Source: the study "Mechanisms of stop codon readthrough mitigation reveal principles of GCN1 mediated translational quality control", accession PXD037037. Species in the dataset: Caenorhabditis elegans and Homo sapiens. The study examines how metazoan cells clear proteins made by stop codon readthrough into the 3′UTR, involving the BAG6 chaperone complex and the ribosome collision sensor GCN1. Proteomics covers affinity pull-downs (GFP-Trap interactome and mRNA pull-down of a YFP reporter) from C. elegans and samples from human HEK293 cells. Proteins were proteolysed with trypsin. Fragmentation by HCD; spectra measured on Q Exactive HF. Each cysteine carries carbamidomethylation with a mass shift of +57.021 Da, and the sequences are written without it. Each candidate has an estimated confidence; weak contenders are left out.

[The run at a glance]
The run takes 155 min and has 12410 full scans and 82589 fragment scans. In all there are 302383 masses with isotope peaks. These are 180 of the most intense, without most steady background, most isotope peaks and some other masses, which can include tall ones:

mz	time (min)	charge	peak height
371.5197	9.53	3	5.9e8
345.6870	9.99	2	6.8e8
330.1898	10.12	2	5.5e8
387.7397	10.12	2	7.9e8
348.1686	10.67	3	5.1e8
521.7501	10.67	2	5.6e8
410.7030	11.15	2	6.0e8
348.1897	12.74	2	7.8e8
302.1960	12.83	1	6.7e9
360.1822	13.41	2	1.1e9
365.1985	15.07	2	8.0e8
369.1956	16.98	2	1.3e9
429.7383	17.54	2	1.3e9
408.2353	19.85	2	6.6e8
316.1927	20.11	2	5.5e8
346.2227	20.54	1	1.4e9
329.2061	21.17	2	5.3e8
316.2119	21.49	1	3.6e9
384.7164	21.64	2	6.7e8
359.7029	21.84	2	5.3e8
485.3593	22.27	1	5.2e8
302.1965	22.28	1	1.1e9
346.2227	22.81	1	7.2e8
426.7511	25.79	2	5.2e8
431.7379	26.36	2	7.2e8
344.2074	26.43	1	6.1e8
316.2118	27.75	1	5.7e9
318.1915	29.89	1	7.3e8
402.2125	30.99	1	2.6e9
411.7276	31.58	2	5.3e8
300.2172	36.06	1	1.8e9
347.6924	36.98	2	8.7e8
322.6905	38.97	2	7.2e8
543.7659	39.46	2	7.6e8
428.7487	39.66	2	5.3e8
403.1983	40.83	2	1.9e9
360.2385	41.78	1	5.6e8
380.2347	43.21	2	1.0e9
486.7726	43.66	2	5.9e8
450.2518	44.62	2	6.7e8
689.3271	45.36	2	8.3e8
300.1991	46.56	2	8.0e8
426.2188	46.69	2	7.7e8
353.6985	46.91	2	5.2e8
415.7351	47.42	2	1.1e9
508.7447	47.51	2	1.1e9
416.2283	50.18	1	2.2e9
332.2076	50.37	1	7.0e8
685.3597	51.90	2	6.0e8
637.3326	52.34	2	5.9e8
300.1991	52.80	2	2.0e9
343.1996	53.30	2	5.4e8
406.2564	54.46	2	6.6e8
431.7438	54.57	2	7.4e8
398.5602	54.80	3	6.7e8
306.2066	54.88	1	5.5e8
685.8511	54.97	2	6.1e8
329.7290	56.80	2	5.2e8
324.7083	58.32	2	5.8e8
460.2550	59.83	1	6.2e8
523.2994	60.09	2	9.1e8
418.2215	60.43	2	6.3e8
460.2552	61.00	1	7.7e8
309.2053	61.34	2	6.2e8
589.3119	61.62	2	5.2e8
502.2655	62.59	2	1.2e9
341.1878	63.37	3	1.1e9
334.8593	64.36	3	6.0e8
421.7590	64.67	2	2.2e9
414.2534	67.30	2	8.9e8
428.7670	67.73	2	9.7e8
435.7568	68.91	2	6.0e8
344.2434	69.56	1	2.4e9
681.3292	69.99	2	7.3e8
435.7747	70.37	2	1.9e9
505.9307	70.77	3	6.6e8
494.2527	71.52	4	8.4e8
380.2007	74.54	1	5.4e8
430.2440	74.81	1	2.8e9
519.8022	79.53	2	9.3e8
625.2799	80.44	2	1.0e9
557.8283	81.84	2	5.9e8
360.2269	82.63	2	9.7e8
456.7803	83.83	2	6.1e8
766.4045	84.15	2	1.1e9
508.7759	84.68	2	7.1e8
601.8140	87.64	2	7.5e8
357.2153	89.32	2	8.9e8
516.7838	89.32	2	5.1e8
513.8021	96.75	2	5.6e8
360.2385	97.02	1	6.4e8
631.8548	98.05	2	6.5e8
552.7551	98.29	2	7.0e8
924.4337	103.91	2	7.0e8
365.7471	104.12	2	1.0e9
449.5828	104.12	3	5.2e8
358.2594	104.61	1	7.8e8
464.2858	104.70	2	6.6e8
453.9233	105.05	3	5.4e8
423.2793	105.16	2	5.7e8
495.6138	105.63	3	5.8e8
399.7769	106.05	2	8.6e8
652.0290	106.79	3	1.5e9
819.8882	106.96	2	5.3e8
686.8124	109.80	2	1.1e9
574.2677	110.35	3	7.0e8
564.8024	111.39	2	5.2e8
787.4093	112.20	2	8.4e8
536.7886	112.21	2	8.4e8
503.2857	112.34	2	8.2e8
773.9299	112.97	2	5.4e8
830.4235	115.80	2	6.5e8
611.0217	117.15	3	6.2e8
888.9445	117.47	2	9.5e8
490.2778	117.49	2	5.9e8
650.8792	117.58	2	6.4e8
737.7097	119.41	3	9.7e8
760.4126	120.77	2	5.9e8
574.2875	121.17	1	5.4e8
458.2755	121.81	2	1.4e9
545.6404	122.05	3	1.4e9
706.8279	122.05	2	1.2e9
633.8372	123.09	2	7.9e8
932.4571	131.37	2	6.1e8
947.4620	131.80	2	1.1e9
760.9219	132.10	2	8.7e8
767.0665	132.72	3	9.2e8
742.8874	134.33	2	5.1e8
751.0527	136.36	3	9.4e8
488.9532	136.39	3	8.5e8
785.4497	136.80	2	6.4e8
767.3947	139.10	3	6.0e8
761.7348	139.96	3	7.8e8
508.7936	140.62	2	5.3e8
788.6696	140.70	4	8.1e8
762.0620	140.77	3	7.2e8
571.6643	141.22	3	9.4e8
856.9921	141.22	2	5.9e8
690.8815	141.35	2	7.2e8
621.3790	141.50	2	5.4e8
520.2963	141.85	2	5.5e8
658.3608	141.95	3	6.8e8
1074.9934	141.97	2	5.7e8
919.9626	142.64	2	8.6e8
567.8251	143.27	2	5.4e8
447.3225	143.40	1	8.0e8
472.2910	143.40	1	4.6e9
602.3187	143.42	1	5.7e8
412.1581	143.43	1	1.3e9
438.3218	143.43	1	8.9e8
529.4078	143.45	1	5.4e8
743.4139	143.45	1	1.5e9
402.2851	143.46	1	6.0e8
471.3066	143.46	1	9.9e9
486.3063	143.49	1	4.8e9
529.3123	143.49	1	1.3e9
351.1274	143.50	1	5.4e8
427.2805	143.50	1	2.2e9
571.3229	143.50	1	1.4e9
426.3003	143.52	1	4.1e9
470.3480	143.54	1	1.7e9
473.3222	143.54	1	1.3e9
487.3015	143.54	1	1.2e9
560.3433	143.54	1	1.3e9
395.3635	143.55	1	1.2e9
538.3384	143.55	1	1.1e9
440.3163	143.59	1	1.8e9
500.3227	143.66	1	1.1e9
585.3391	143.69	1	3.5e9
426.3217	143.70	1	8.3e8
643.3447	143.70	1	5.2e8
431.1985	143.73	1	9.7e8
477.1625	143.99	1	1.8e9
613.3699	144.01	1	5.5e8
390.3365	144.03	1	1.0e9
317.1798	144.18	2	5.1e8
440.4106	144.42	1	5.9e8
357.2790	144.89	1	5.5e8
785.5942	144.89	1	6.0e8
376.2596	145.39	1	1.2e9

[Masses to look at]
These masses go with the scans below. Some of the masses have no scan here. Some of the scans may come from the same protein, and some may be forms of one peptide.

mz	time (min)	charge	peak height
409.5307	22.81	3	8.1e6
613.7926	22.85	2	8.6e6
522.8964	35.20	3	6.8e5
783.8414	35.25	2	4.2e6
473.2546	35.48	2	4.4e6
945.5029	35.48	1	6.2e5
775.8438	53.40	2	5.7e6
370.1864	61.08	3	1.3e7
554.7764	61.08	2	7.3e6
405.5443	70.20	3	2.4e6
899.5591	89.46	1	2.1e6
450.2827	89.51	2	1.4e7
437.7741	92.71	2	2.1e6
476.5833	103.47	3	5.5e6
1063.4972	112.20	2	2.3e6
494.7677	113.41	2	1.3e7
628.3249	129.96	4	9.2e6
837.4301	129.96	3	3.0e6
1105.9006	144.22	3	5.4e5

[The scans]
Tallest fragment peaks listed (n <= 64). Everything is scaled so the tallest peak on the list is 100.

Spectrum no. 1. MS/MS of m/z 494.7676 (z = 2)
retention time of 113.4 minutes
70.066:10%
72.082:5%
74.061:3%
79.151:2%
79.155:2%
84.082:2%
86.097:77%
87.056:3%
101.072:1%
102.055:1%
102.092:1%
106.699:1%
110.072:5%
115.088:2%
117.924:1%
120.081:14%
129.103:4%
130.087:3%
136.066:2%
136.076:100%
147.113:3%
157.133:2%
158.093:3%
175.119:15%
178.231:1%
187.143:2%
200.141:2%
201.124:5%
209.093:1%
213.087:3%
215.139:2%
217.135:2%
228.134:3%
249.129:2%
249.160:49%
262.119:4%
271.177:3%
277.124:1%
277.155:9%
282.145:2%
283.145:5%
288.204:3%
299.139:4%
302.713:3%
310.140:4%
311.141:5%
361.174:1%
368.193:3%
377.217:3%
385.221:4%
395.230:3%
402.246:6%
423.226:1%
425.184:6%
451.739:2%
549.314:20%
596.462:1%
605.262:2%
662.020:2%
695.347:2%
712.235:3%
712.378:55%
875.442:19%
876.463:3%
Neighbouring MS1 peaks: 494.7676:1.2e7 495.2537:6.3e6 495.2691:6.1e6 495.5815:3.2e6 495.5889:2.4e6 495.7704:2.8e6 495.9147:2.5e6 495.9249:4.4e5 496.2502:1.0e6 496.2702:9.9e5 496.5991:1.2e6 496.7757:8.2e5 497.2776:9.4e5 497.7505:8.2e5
Ions assigned:
* 175.119 = y1
* 288.204 = y2
* 402.246 = y3
* 549.314 = y4
* 712.378 = y5
* 875.442 = y6
* 277.155 = b2
* 158.093 = y1-NH3
* 271.177 = y2-NH3
* 385.221 = y3-NH3
* 695.347 = y5-NH3
* 249.160 = a2
* 200.141 = int. NL-CO
* 228.134 = int. NL
* 262.119 = int. FN
* 283.145 = int. YF-CO
* 311.141 = int. YF
* 425.184 = int. YFN
* 86.097 = imm L/I
* 87.056 = imm N
* 120.081 = imm F
* 136.076 = imm Y
Call: LYYFNLR
ID confidence: near certain, 99%

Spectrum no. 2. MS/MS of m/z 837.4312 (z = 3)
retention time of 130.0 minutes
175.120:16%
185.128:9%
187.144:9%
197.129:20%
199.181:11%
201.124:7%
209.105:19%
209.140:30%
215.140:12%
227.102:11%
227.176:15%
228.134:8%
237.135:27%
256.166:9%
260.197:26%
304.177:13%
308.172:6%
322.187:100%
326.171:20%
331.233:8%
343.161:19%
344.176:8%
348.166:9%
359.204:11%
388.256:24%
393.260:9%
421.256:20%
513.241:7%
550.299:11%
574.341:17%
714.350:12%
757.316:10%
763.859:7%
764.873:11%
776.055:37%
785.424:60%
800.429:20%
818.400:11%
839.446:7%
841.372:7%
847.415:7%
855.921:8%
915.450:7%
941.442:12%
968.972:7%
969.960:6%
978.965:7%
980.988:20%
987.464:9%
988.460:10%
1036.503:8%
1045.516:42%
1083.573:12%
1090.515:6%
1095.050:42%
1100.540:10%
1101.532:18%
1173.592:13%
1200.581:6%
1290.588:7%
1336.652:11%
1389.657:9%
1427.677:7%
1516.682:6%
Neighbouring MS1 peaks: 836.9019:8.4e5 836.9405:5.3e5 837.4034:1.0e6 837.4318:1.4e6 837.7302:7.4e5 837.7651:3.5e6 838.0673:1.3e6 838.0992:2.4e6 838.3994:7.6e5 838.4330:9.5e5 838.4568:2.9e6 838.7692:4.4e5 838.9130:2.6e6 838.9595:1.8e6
Ions assigned:
* 260.197 = y2
* 331.233 = y3
* 388.256 = y4
* 574.341 = y5
* 800.429 = y7
* 785.424 = y14^2
* 980.988 = y17^2
* 1045.516 = y18^2
* 1095.050 = y19^2
* 776.055 = y20^3
* 185.128 = b2
* 322.187 = b3
* 421.256 = b4
* 550.299 = b5
* 941.442 = b8
* 855.921 = b15^2
* 968.972 = b17^2
* 1090.515 = b19^2
* 1036.503 = y18-H2O^2
* 304.177 = b3-H2O
* 847.415 = b15-NH3^2
* 1173.592 = b21-H2O^2
* 393.260 = a4
* 209.105 = int. AH
* 209.140 = int. HV-CO
* 227.102 = int. PE
* 237.135 = int. HV
* 308.172 = int. AHV
Call: LAHVEFEDVRIENGTPEWGALK
ID confidence: very likely, 90%

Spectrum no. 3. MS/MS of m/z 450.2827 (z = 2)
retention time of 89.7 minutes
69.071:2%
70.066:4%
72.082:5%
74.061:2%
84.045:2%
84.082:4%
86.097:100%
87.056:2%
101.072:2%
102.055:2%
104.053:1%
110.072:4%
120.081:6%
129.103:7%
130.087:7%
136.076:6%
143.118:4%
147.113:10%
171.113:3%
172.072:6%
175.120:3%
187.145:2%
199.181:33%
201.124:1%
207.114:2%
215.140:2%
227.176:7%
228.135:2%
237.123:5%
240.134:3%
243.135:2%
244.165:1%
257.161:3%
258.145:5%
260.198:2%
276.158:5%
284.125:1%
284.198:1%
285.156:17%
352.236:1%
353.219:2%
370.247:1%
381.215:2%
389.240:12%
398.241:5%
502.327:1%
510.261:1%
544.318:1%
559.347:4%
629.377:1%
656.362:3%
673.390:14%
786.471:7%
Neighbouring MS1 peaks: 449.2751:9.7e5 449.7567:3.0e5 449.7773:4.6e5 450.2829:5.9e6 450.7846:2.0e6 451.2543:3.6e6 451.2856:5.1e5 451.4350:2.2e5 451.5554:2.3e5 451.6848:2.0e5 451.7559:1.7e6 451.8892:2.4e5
Ions assigned:
* 147.113 = y1
* 276.158 = y2
* 389.240 = y3
* 502.327 = y4
* 559.347 = y5
* 673.390 = y6
* 786.471 = y7
* 227.176 = b2
* 398.241 = b4
* 129.103 = y1-H2O
* 130.087 = y1-NH3
* 258.145 = y2-H2O
* 656.362 = y6-NH3
* 381.215 = b4-NH3
* 199.181 = a2
* 370.247 = a4
* 143.118 = int. GI-CO
* 171.113 = int. GI
* 172.072 = int. NG
* 215.140 = int. LE-CO
* 228.135 = int. LN
* 243.135 = int. LE
* 284.198 = int. GIL
* 285.156 = int. LNG
* 84.045 = imm E-H2O
* 84.082 = imm K-NH3
* 86.097 = imm L/I
* 87.056 = imm N
* 102.055 = imm E
Call: ILNGILEK
ID confidence: very likely, 85%
Could also be: IINGILEK - long shot, 10%

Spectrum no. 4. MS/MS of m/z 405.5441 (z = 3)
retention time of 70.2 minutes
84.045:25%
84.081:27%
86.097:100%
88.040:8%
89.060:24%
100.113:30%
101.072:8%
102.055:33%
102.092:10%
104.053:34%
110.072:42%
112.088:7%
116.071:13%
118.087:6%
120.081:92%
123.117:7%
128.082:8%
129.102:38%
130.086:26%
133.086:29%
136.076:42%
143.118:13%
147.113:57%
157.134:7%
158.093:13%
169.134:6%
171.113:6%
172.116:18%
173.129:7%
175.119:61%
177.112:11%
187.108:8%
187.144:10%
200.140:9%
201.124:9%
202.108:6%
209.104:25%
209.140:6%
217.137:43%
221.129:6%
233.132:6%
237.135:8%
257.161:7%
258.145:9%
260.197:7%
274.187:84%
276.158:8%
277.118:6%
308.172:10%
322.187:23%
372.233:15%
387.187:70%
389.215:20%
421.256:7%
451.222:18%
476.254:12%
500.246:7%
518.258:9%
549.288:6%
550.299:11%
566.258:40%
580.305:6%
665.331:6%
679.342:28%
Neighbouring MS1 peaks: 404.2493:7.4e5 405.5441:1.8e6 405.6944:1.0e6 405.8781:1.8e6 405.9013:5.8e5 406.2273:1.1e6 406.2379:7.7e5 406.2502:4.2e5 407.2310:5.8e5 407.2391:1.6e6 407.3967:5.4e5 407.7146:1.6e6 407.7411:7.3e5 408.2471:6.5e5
Compared with scan 2, this peptide measures about 1295.66 Da lighter. The peaks in common include scan 2's b3, b4 and b5.
Ions assigned:
* 175.119 = y1
* 274.187 = y2
* 389.215 = y3
* 518.258 = y4
* 665.331 = y5
* 322.187 = b3
* 421.256 = b4
* 550.299 = b5
* 158.093 = y1-NH3
* 257.161 = y2-NH3
* 500.246 = y4-H2O
* 157.134 = a2
* 308.172 = int. AHV
* 84.045 = imm E-H2O
* 86.097 = imm L/I
* 88.040 = imm D
* 102.055 = imm E
* 110.072 = imm H
* 112.088 = imm R-NH3
* 120.081 = imm F
Call: LAHVEFEDVR
ID confidence: near certain, 99%

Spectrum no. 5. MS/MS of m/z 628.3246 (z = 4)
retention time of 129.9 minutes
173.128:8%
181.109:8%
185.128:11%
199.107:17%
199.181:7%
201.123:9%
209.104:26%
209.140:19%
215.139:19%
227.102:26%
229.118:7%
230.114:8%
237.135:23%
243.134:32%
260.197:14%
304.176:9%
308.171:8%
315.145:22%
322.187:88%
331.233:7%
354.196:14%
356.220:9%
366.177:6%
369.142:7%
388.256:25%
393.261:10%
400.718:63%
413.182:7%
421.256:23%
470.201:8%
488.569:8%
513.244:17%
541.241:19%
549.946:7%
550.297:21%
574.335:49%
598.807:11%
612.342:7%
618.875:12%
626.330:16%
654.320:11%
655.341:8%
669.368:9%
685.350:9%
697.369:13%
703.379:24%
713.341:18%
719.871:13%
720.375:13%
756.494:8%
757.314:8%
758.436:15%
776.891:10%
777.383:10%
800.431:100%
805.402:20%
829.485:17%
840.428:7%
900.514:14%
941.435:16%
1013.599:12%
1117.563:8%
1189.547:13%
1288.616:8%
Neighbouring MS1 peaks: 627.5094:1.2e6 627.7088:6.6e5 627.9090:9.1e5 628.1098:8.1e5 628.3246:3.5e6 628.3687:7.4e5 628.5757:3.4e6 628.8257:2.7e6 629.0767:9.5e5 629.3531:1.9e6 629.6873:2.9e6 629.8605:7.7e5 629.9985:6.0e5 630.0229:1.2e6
Same neutral mass as scan 2, at another charge and at about the same time. Recurring here: scan 2's b4, b5, b8, y2, y3, y4, y5 and y7.
Ions assigned:
* 260.197 = y2
* 331.233 = y3
* 388.256 = y4
* 574.335 = y5
* 703.379 = y6
* 800.431 = y7
* 400.718 = y7^2
* 185.128 = b2
* 322.187 = b3
* 421.256 = b4
* 550.297 = b5
* 697.369 = b6
* 941.435 = b8
* 598.807 = b10^2
* 719.871 = b12^2
* 776.891 = b13^2
* 805.402 = b14^2
* 304.176 = b3-H2O
* 393.261 = a4
* 669.368 = a6
* 181.109 = int. AH-CO
* 199.107 = int. TP
* 201.123 = int. VE-CO
* 209.104 = int. AH
* 209.140 = int. HV-CO
* 215.139 = int. IE-CO
* 227.102 = int. PE
* 229.118 = int. VE
* 237.135 = int. HV
* 243.134 = int. IE
* 308.171 = int. AHV
* 315.145 = int. WGA
* 366.177 = int. HVE
* 413.182 = int. PEW
* 470.201 = int. PEWG
* 513.244 = int. HVEF
* 541.241 = int. PEWGA
* 654.320 = int. PEWGAL
* 720.375 = b12^2 M+1
Call: LAHVEFEDVRIENGTPEWGALK
ID confidence: near certain, 99%

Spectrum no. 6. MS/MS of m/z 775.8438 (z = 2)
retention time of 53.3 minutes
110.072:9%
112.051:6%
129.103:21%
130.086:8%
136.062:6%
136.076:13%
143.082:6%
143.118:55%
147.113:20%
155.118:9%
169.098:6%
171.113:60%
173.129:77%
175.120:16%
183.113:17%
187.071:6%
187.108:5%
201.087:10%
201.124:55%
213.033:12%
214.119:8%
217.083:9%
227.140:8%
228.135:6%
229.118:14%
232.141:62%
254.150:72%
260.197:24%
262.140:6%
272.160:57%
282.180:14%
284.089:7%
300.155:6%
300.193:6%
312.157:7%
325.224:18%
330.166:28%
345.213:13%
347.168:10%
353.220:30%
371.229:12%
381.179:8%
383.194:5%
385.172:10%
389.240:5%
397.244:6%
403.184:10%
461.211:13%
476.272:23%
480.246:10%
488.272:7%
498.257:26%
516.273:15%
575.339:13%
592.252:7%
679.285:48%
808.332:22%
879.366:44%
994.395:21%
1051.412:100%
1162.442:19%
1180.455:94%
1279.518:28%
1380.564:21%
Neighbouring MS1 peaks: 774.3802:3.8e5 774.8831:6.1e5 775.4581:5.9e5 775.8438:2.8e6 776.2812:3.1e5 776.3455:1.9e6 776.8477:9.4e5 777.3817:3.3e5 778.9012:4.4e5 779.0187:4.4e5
Ions assigned:
* 175.120 = y1
* 232.141 = y2
* 347.168 = y3
* 461.211 = y4
* 592.252 = y5
* 679.285 = y6
* 808.332 = y7
* 879.366 = y8
* 994.395 = y9
* 1051.412 = y10
* 1180.455 = y11
* 1279.518 = y12
* 1380.564 = y13
* 171.113 = b2
* 272.160 = b3
* 371.229 = b4
* 1162.442 = y11-H2O
* 254.150 = b3-H2O
* 353.220 = b4-H2O
* 143.118 = a2
* 173.129 = int. VT-CO
* 183.113 = int. VT-H2O
* 187.071 = int. EG
* 201.087 = int. AE
* 201.124 = int. VT
* 217.083 = int. ES
* 229.118 = int. VE
* 282.180 = int. VTV-H2O
* 300.193 = int. VTV
* 312.157 = int. TVE-H2O
* 330.166 = int. TVE
Call: AVTVEGDAESMNDGR
ID confidence: near certain, 99%

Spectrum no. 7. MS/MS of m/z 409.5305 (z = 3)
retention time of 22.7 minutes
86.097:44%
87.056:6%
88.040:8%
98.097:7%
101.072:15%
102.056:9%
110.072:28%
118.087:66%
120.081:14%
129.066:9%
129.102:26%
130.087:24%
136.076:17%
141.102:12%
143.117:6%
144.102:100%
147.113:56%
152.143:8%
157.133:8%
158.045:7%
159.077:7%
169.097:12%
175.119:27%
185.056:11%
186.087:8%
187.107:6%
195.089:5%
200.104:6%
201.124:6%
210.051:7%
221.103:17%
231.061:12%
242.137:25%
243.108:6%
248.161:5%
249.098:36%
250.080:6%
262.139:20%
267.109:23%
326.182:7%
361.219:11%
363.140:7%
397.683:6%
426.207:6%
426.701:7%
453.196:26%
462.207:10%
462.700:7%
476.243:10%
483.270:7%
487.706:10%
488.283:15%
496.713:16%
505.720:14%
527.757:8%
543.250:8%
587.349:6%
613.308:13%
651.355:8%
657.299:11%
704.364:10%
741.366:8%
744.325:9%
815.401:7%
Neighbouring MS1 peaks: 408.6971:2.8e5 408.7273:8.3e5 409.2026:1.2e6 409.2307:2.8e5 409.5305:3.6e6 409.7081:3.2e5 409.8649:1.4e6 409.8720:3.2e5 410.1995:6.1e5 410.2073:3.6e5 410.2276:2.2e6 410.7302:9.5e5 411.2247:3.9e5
Ions assigned:
* 118.087 = y1
* 267.109 = b2
* 462.207 = b8^2
* 505.720 = b9^2
* 249.098 = b2-H2O
* 363.140 = b3-H2O
* 453.196 = b8-H2O^2
* 496.713 = b9-H2O^2
* 102.056 = a1
* 87.056 = imm N
* 88.040 = imm D
* 110.072 = imm H
Call: EHNSSRPDSVV
ID confidence: very likely, 90%

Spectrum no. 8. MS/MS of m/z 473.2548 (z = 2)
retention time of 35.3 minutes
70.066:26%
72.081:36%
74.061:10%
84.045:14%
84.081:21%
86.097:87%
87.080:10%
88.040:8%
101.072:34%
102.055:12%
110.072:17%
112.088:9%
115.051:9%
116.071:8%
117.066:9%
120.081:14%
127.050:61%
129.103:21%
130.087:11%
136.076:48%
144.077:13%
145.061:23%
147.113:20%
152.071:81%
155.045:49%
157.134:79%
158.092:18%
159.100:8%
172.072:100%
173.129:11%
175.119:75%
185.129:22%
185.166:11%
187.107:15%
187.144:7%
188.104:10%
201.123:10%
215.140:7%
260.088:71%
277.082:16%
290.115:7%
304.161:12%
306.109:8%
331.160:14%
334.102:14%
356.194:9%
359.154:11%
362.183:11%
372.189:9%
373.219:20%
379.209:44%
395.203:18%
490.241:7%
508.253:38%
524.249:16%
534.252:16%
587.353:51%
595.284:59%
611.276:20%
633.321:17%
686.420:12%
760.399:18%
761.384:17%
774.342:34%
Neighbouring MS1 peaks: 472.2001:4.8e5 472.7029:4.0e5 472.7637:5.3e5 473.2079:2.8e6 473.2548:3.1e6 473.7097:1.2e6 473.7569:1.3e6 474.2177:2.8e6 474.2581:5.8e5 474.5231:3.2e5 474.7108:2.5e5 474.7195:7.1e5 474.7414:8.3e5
Ions assigned:
* 175.119 = y1
* 373.219 = y3
* 587.353 = y5
* 686.420 = y6
* 145.061 = b2
* 260.088 = b3
* 359.154 = b4
* 158.092 = y1-NH3
* 356.194 = y3-NH3
* 127.050 = b2-H2O
* 117.066 = a2
* 331.160 = a4
* 70.066 = imm P
* 72.081 = imm V
* 74.061 = imm T
* 86.097 = imm L/I
* 88.040 = imm D
* 112.088 = imm R-NH3
Call: SGDVITPTR
ID confidence: very likely, 95%

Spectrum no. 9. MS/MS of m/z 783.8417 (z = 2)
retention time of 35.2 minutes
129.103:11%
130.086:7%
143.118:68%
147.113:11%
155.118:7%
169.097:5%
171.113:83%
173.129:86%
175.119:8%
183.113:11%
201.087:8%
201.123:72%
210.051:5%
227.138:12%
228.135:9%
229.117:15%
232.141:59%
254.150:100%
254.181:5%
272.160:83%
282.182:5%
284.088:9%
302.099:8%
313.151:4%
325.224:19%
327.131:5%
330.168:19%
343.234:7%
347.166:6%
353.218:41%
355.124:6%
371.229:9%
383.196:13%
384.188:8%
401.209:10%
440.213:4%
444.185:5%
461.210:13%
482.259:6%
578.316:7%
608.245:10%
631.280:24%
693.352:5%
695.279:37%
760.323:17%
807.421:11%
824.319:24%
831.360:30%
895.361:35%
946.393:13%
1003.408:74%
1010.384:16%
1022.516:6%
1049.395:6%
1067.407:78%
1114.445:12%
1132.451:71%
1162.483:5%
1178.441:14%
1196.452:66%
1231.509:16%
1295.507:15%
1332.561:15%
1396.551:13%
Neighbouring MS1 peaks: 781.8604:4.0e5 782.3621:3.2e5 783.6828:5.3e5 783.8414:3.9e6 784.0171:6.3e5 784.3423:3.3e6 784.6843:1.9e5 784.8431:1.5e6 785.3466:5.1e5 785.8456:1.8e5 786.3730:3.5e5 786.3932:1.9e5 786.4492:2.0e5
Compared with scan 6, this peptide measures about 16.00 Da heavier. The peaks in common include that scan's b2, b3, b4, y1, y2, y3 and y4. Shifted by that mass: that scan's y5 to 608.245, y6 to 695.279, y7 to 824.319, y8 to 895.361, y9 to 1010.384.
Ions assigned:
* 175.119 = y1
* 232.141 = y2
* 347.166 = y3
* 461.210 = y4
* 608.245 = y5
* 695.279 = y6
* 824.319 = y7
* 895.361 = y8
* 1010.384 = y9
* 1067.407 = y10
* 1196.452 = y11
* 1295.507 = y12
* 171.113 = b2
* 272.160 = b3
* 371.229 = b4
* 444.185 = y4-NH3
* 631.280 = y6-CH4SO
* 760.323 = y7-CH4SO
* 831.360 = y8-CH4SO
* 946.393 = y9-CH4SO
* 1003.408 = y10-CH4SO
* 1049.395 = y10-H2O
* 1132.451 = y11-CH4SO
* 1178.441 = y11-H2O
* 1332.561 = y13-CH4SO
* 254.150 = b3-H2O
* 353.218 = b4-H2O
* 482.259 = b5-H2O
* 143.118 = a2
* 343.234 = a4
* 173.129 = int. VT-CO
* 183.113 = int. VT-H2O
* 201.087 = int. AE
* 201.123 = int. VT
* 229.117 = int. VE
* 284.088 = int. EGD-H2O
* 302.099 = int. EGD
* 330.168 = int. TVE
Call: AVTVEGDAESM[+15.9949]NDGR
ID confidence: near certain, 99%

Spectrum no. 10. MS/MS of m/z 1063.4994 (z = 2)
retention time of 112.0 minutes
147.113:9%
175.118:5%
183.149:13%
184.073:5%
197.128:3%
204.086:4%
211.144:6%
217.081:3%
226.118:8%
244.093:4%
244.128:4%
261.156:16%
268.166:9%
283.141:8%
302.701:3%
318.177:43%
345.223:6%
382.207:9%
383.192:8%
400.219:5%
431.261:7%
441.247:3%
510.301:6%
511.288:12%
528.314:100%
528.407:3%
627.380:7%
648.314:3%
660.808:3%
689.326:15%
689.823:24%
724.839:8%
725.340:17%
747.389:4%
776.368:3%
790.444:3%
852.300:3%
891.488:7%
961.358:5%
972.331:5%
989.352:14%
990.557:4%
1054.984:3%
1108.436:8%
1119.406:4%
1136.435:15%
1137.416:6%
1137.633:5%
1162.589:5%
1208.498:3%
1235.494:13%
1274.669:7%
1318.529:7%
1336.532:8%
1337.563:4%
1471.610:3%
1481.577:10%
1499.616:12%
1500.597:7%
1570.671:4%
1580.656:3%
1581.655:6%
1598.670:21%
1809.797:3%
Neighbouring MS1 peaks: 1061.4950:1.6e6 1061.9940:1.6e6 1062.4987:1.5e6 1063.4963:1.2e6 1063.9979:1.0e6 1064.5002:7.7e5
Ions assigned:
* 147.113 = y1
* 261.156 = y2
* 318.177 = y3
* 431.261 = y4
* 528.314 = y5
* 627.380 = y6
* 790.444 = y7
* 891.488 = y8
* 990.557 = y9
* 1137.633 = y10
* 244.093 = b3
* 852.300 = b8
* 989.352 = b9
* 1136.435 = b10
* 1235.494 = b11
* 1336.532 = b12
* 1499.616 = b13
* 1598.670 = b14
* 244.128 = y2-NH3
* 511.288 = y5-NH3
* 972.331 = b9-NH3
* 1119.406 = b10-NH3
* 1318.529 = b12-H2O
* 1481.577 = b13-H2O
* 1580.656 = b14-H2O
* 1581.655 = b14-NH3
* 961.358 = a9
* 1108.436 = a10
* 1471.610 = a13
* 1570.671 = a14
* 1054.984 = precursor-NH3^2
* 183.149 = int. PI-CO
* 197.128 = int. VP
* 211.144 = int. PI
* 217.081 = int. ES
* 268.166 = int. PIG
* 382.207 = int. PIGN
Call: GGESEDNYHFVTYVPIGNK
ID confidence: near certain, 99%

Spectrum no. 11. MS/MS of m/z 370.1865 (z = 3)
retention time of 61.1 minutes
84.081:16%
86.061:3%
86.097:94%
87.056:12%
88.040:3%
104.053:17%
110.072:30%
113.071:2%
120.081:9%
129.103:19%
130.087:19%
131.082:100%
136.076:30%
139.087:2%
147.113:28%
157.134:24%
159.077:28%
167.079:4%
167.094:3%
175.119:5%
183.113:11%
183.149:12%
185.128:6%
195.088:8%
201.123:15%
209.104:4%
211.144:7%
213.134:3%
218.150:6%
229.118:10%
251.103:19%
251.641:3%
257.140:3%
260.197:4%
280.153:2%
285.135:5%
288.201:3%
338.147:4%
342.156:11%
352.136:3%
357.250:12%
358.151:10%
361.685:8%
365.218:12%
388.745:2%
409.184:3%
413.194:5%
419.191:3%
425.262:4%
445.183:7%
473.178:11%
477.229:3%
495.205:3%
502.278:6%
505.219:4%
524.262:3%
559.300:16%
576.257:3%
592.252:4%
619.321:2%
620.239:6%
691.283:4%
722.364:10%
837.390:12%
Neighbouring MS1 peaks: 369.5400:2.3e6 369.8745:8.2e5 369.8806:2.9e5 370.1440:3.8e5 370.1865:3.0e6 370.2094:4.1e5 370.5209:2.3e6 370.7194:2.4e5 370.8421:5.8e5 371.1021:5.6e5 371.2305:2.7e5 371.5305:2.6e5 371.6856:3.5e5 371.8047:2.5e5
Ions assigned:
* 147.113 = y1
* 218.150 = y2
* 365.218 = y3
* 183.113 = y3^2
* 502.278 = y4
* 251.641 = y4^2
* 559.300 = y5
* 280.153 = y5^2
* 722.364 = y6
* 361.685 = y6^2
* 837.390 = y7
* 159.077 = b2
* 129.103 = y1-H2O
* 130.087 = y1-NH3
* 201.123 = y2-NH3
* 131.082 = a2
* 157.134 = int. AL-CO
* 167.094 = int. GH-CO
* 185.128 = int. AL
* 195.088 = int. GH
* 229.118 = int. LD
* 257.140 = int. HF-CO
* 285.135 = int. HF
* 342.156 = int. GHF
* 358.151 = int. YGH
* 413.194 = int. GHFA
* 473.178 = int. DYGH
* 505.219 = int. YGHF
* 84.081 = imm K-NH3
* 86.097 = imm L/I
* 88.040 = imm D
* 110.072 = imm H
* 120.081 = imm F
* 136.076 = imm Y
Call: SALDYGHFAK
ID confidence: near certain, 99%

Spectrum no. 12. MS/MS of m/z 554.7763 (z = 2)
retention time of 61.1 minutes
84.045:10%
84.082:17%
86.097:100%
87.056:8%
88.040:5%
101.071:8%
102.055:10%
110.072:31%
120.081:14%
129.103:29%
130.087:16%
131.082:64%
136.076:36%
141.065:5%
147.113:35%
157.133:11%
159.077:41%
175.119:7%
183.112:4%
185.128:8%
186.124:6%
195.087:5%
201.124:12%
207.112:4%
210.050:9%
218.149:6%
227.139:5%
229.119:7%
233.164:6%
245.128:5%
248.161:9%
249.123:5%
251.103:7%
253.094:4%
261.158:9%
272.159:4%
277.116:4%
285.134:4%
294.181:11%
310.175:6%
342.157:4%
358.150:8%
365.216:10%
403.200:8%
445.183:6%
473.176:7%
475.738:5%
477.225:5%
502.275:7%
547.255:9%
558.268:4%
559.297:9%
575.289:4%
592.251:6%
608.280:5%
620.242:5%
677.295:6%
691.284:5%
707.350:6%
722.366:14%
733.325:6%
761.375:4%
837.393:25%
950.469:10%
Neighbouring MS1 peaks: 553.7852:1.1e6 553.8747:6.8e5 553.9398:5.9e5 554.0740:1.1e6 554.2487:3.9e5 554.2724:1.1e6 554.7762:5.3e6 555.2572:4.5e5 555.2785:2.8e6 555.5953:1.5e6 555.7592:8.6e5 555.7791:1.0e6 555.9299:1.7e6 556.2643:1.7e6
Same neutral mass as scan 11, in a different charge state and at about the same time. Recurring here: that scan's b2, y1, y2, y3, y4, y5, y6 and y7.
Ions assigned:
* 147.113 = y1
* 218.149 = y2
* 365.216 = y3
* 502.275 = y4
* 559.297 = y5
* 722.366 = y6
* 837.393 = y7
* 950.469 = y8
* 475.738 = y8^2
* 159.077 = b2
* 272.159 = b3
* 129.103 = y1-H2O
* 130.087 = y1-NH3
* 201.124 = y2-NH3
* 141.065 = b2-H2O
* 131.082 = a2
* 157.133 = int. AL-CO
* 185.128 = int. AL
* 195.087 = int. GH
* 229.119 = int. LD
* 285.134 = int. HF
* 342.157 = int. GHF
* 358.150 = int. YGH
* 473.176 = int. DYGH
* 84.082 = imm K-NH3
* 86.097 = imm L/I
* 88.040 = imm D
* 110.072 = imm H
* 120.081 = imm F
* 136.076 = imm Y
Call: SALDYGHFAK
ID confidence: near certain, 99%

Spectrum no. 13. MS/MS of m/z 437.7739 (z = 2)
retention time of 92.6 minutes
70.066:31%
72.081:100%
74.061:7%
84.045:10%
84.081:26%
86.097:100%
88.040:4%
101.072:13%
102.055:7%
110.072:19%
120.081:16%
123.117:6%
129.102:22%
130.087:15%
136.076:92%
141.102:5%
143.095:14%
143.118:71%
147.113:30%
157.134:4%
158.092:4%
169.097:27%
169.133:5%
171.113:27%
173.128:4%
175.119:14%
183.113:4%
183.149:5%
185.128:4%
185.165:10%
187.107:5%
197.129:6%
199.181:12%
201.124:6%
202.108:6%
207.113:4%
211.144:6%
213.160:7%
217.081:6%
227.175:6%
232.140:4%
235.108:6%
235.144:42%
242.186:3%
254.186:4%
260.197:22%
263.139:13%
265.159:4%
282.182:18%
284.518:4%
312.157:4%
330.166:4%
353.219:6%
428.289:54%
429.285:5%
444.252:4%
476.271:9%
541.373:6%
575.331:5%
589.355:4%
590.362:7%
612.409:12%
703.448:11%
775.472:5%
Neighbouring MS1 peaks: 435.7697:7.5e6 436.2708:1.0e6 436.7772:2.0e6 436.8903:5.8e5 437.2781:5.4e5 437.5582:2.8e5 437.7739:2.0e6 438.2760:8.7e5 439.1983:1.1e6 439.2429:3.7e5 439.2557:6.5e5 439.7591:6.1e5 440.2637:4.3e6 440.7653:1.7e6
Ions assigned:
* 147.113 = y1
* 260.197 = y2
* 428.289 = y4
* 541.373 = y5
* 612.409 = y6
* 775.472 = y7
* 263.139 = b2
* 129.102 = y1-H2O
* 130.087 = y1-NH3
* 242.186 = y2-H2O
* 235.144 = a2
* 141.102 = int. PA-CO
* 157.134 = int. AI-CO
* 169.097 = int. PA
* 183.149 = int. IP-CO
* 185.128 = int. AI
* 207.113 = int. YA-CO
* 211.144 = int. IP
* 235.108 = int. YA
* 282.182 = int. AIP
* 353.219 = int. AIPA
* 70.066 = imm P
* 72.081 = imm V
* 84.081 = imm K-NH3
* 86.097 = imm L/I
* 136.076 = imm Y
Call: VYAIPAIK
ID confidence: near certain, 99%

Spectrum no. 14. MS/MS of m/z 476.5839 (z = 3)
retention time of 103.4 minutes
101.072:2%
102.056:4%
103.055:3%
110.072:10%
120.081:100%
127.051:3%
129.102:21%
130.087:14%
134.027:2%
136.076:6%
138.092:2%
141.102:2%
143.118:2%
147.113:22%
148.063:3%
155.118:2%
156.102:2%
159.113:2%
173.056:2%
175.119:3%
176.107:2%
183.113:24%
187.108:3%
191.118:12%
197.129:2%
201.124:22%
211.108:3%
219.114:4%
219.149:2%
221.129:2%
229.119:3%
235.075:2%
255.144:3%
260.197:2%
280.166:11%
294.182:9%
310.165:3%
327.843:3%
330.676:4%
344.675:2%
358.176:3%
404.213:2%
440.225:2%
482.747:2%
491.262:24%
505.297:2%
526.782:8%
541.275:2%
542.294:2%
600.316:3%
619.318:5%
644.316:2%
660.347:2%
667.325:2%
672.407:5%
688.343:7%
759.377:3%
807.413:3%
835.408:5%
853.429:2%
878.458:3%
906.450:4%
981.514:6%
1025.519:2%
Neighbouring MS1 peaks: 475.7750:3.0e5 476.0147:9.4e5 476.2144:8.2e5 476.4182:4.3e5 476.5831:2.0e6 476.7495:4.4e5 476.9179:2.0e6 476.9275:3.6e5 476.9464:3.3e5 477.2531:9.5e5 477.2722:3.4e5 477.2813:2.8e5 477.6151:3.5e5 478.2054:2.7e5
Ions assigned:
* 147.113 = y1
* 294.182 = y2
* 221.129 = y3^2
* 542.294 = y4
* 981.514 = y8
* 491.262 = y8^2
* 526.782 = y9^2
* 600.316 = y10^2
* 229.119 = b2
* 129.102 = y1-H2O
* 130.087 = y1-NH3
* 482.747 = y8-NH3^2
* 211.108 = b2-H2O
* 358.176 = b3-H2O
* 102.056 = a1
* 201.124 = a2
* 191.118 = int. FA-CO
* 219.114 = int. FA
* 440.225 = int. PARD
* 541.275 = int. PARDT
* 688.343 = int. PARDTF
* 120.081 = imm F
Call: EVFAPARDTFFK
ID confidence: near certain, 99%

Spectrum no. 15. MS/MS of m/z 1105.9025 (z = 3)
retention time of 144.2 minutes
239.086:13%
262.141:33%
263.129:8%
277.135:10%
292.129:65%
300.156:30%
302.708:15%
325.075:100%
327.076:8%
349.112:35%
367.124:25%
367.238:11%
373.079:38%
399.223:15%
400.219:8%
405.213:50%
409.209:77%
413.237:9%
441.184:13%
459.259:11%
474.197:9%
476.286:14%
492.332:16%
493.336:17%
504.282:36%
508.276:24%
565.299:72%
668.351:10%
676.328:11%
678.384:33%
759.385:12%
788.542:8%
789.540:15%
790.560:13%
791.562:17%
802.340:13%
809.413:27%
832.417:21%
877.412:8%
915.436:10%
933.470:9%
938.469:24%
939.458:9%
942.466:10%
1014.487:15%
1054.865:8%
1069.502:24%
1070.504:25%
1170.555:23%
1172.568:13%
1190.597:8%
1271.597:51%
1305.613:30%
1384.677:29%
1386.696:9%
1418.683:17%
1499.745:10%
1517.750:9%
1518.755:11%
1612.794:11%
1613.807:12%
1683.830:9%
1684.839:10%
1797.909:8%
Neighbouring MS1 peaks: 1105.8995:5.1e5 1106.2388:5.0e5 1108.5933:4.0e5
Ions assigned:
* 262.141 = y2
* 409.209 = y3
* 508.276 = y4
* 565.299 = y5
* 678.384 = y6
* 809.413 = y7
* 938.469 = y8
* 1069.502 = y9
* 1170.555 = y10
* 1271.597 = y11
* 1384.677 = y12
* 1612.794 = y14
* 1683.830 = y15
* 1613.807 = y30^2
* 292.129 = b3
* 405.213 = b4
* 504.282 = b5
* 676.328 = b7
* 832.417 = b9
* 933.470 = b10
* 1190.597 = b12
* 1305.613 = b13
* 1418.683 = b14
* 1517.750 = b15
* 1172.568 = b12-H2O
* 1499.745 = b15-H2O
* 476.286 = a5
* 300.156 = int. ADL
* 399.223 = int. ADLV
* 413.237 = int. IADI
* 474.197 = int. TWAD
* 1070.504 = y9 M+1
* 1518.755 = b15 M+1
* 1684.839 = y15 M+1
Call: SGFLVGDGVTWADLVIADILTTMEMLGVFDK selected as M+2
ID confidence: near certain, 99%

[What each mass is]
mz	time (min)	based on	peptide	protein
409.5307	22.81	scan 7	EHNSSRPDSVV	gst-24
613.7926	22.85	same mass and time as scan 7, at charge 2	EHNSSRPDSVV	gst-24
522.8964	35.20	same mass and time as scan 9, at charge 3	AVTVEGDAESM[+15.9949]NDGR	skat-1
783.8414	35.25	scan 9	AVTVEGDAESM[+15.9949]NDGR	skat-1
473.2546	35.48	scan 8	SGDVITPTR	skat-1
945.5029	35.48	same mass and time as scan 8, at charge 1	SGDVITPTR	skat-1
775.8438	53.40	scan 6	AVTVEGDAESMNDGR	skat-1
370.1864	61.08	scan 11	SALDYGHFAK	skat-1
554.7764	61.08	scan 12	SALDYGHFAK	skat-1
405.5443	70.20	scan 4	LAHVEFEDVR	gst-24
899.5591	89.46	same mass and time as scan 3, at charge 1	ILNGILEK	gst-24
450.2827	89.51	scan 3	ILNGILEK	gst-24
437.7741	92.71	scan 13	VYAIPAIK	a variant or close relative of gst-24
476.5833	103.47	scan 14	EVFAPARDTFFK	gst-24
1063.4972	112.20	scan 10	GGESEDNYHFVTYVPIGNK	ubh-4
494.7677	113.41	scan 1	LYYFNLR	gst-24
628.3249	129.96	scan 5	LAHVEFEDVRIENGTPEWGALK	gst-24
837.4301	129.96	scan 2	LAHVEFEDVRIENGTPEWGALK	gst-24
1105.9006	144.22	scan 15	SGFLVGDGVTWADLVIADILTTMEMLGVFDK selected as M+2	gst-24

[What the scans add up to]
- Scans 1, 2, 3, 4, 5, 7, 13, 14 and 15: 8 peptides of glutathione transferase (gst-24, Q93694) or of its close relatives.
- Scans 6, 8, 9, 11 and 12: 3 peptides of Probable amino acid transporter skat-1 (skat-1, P34479). These scans cover residues 10-24, 33-41 and 102-111 of its 460 residues.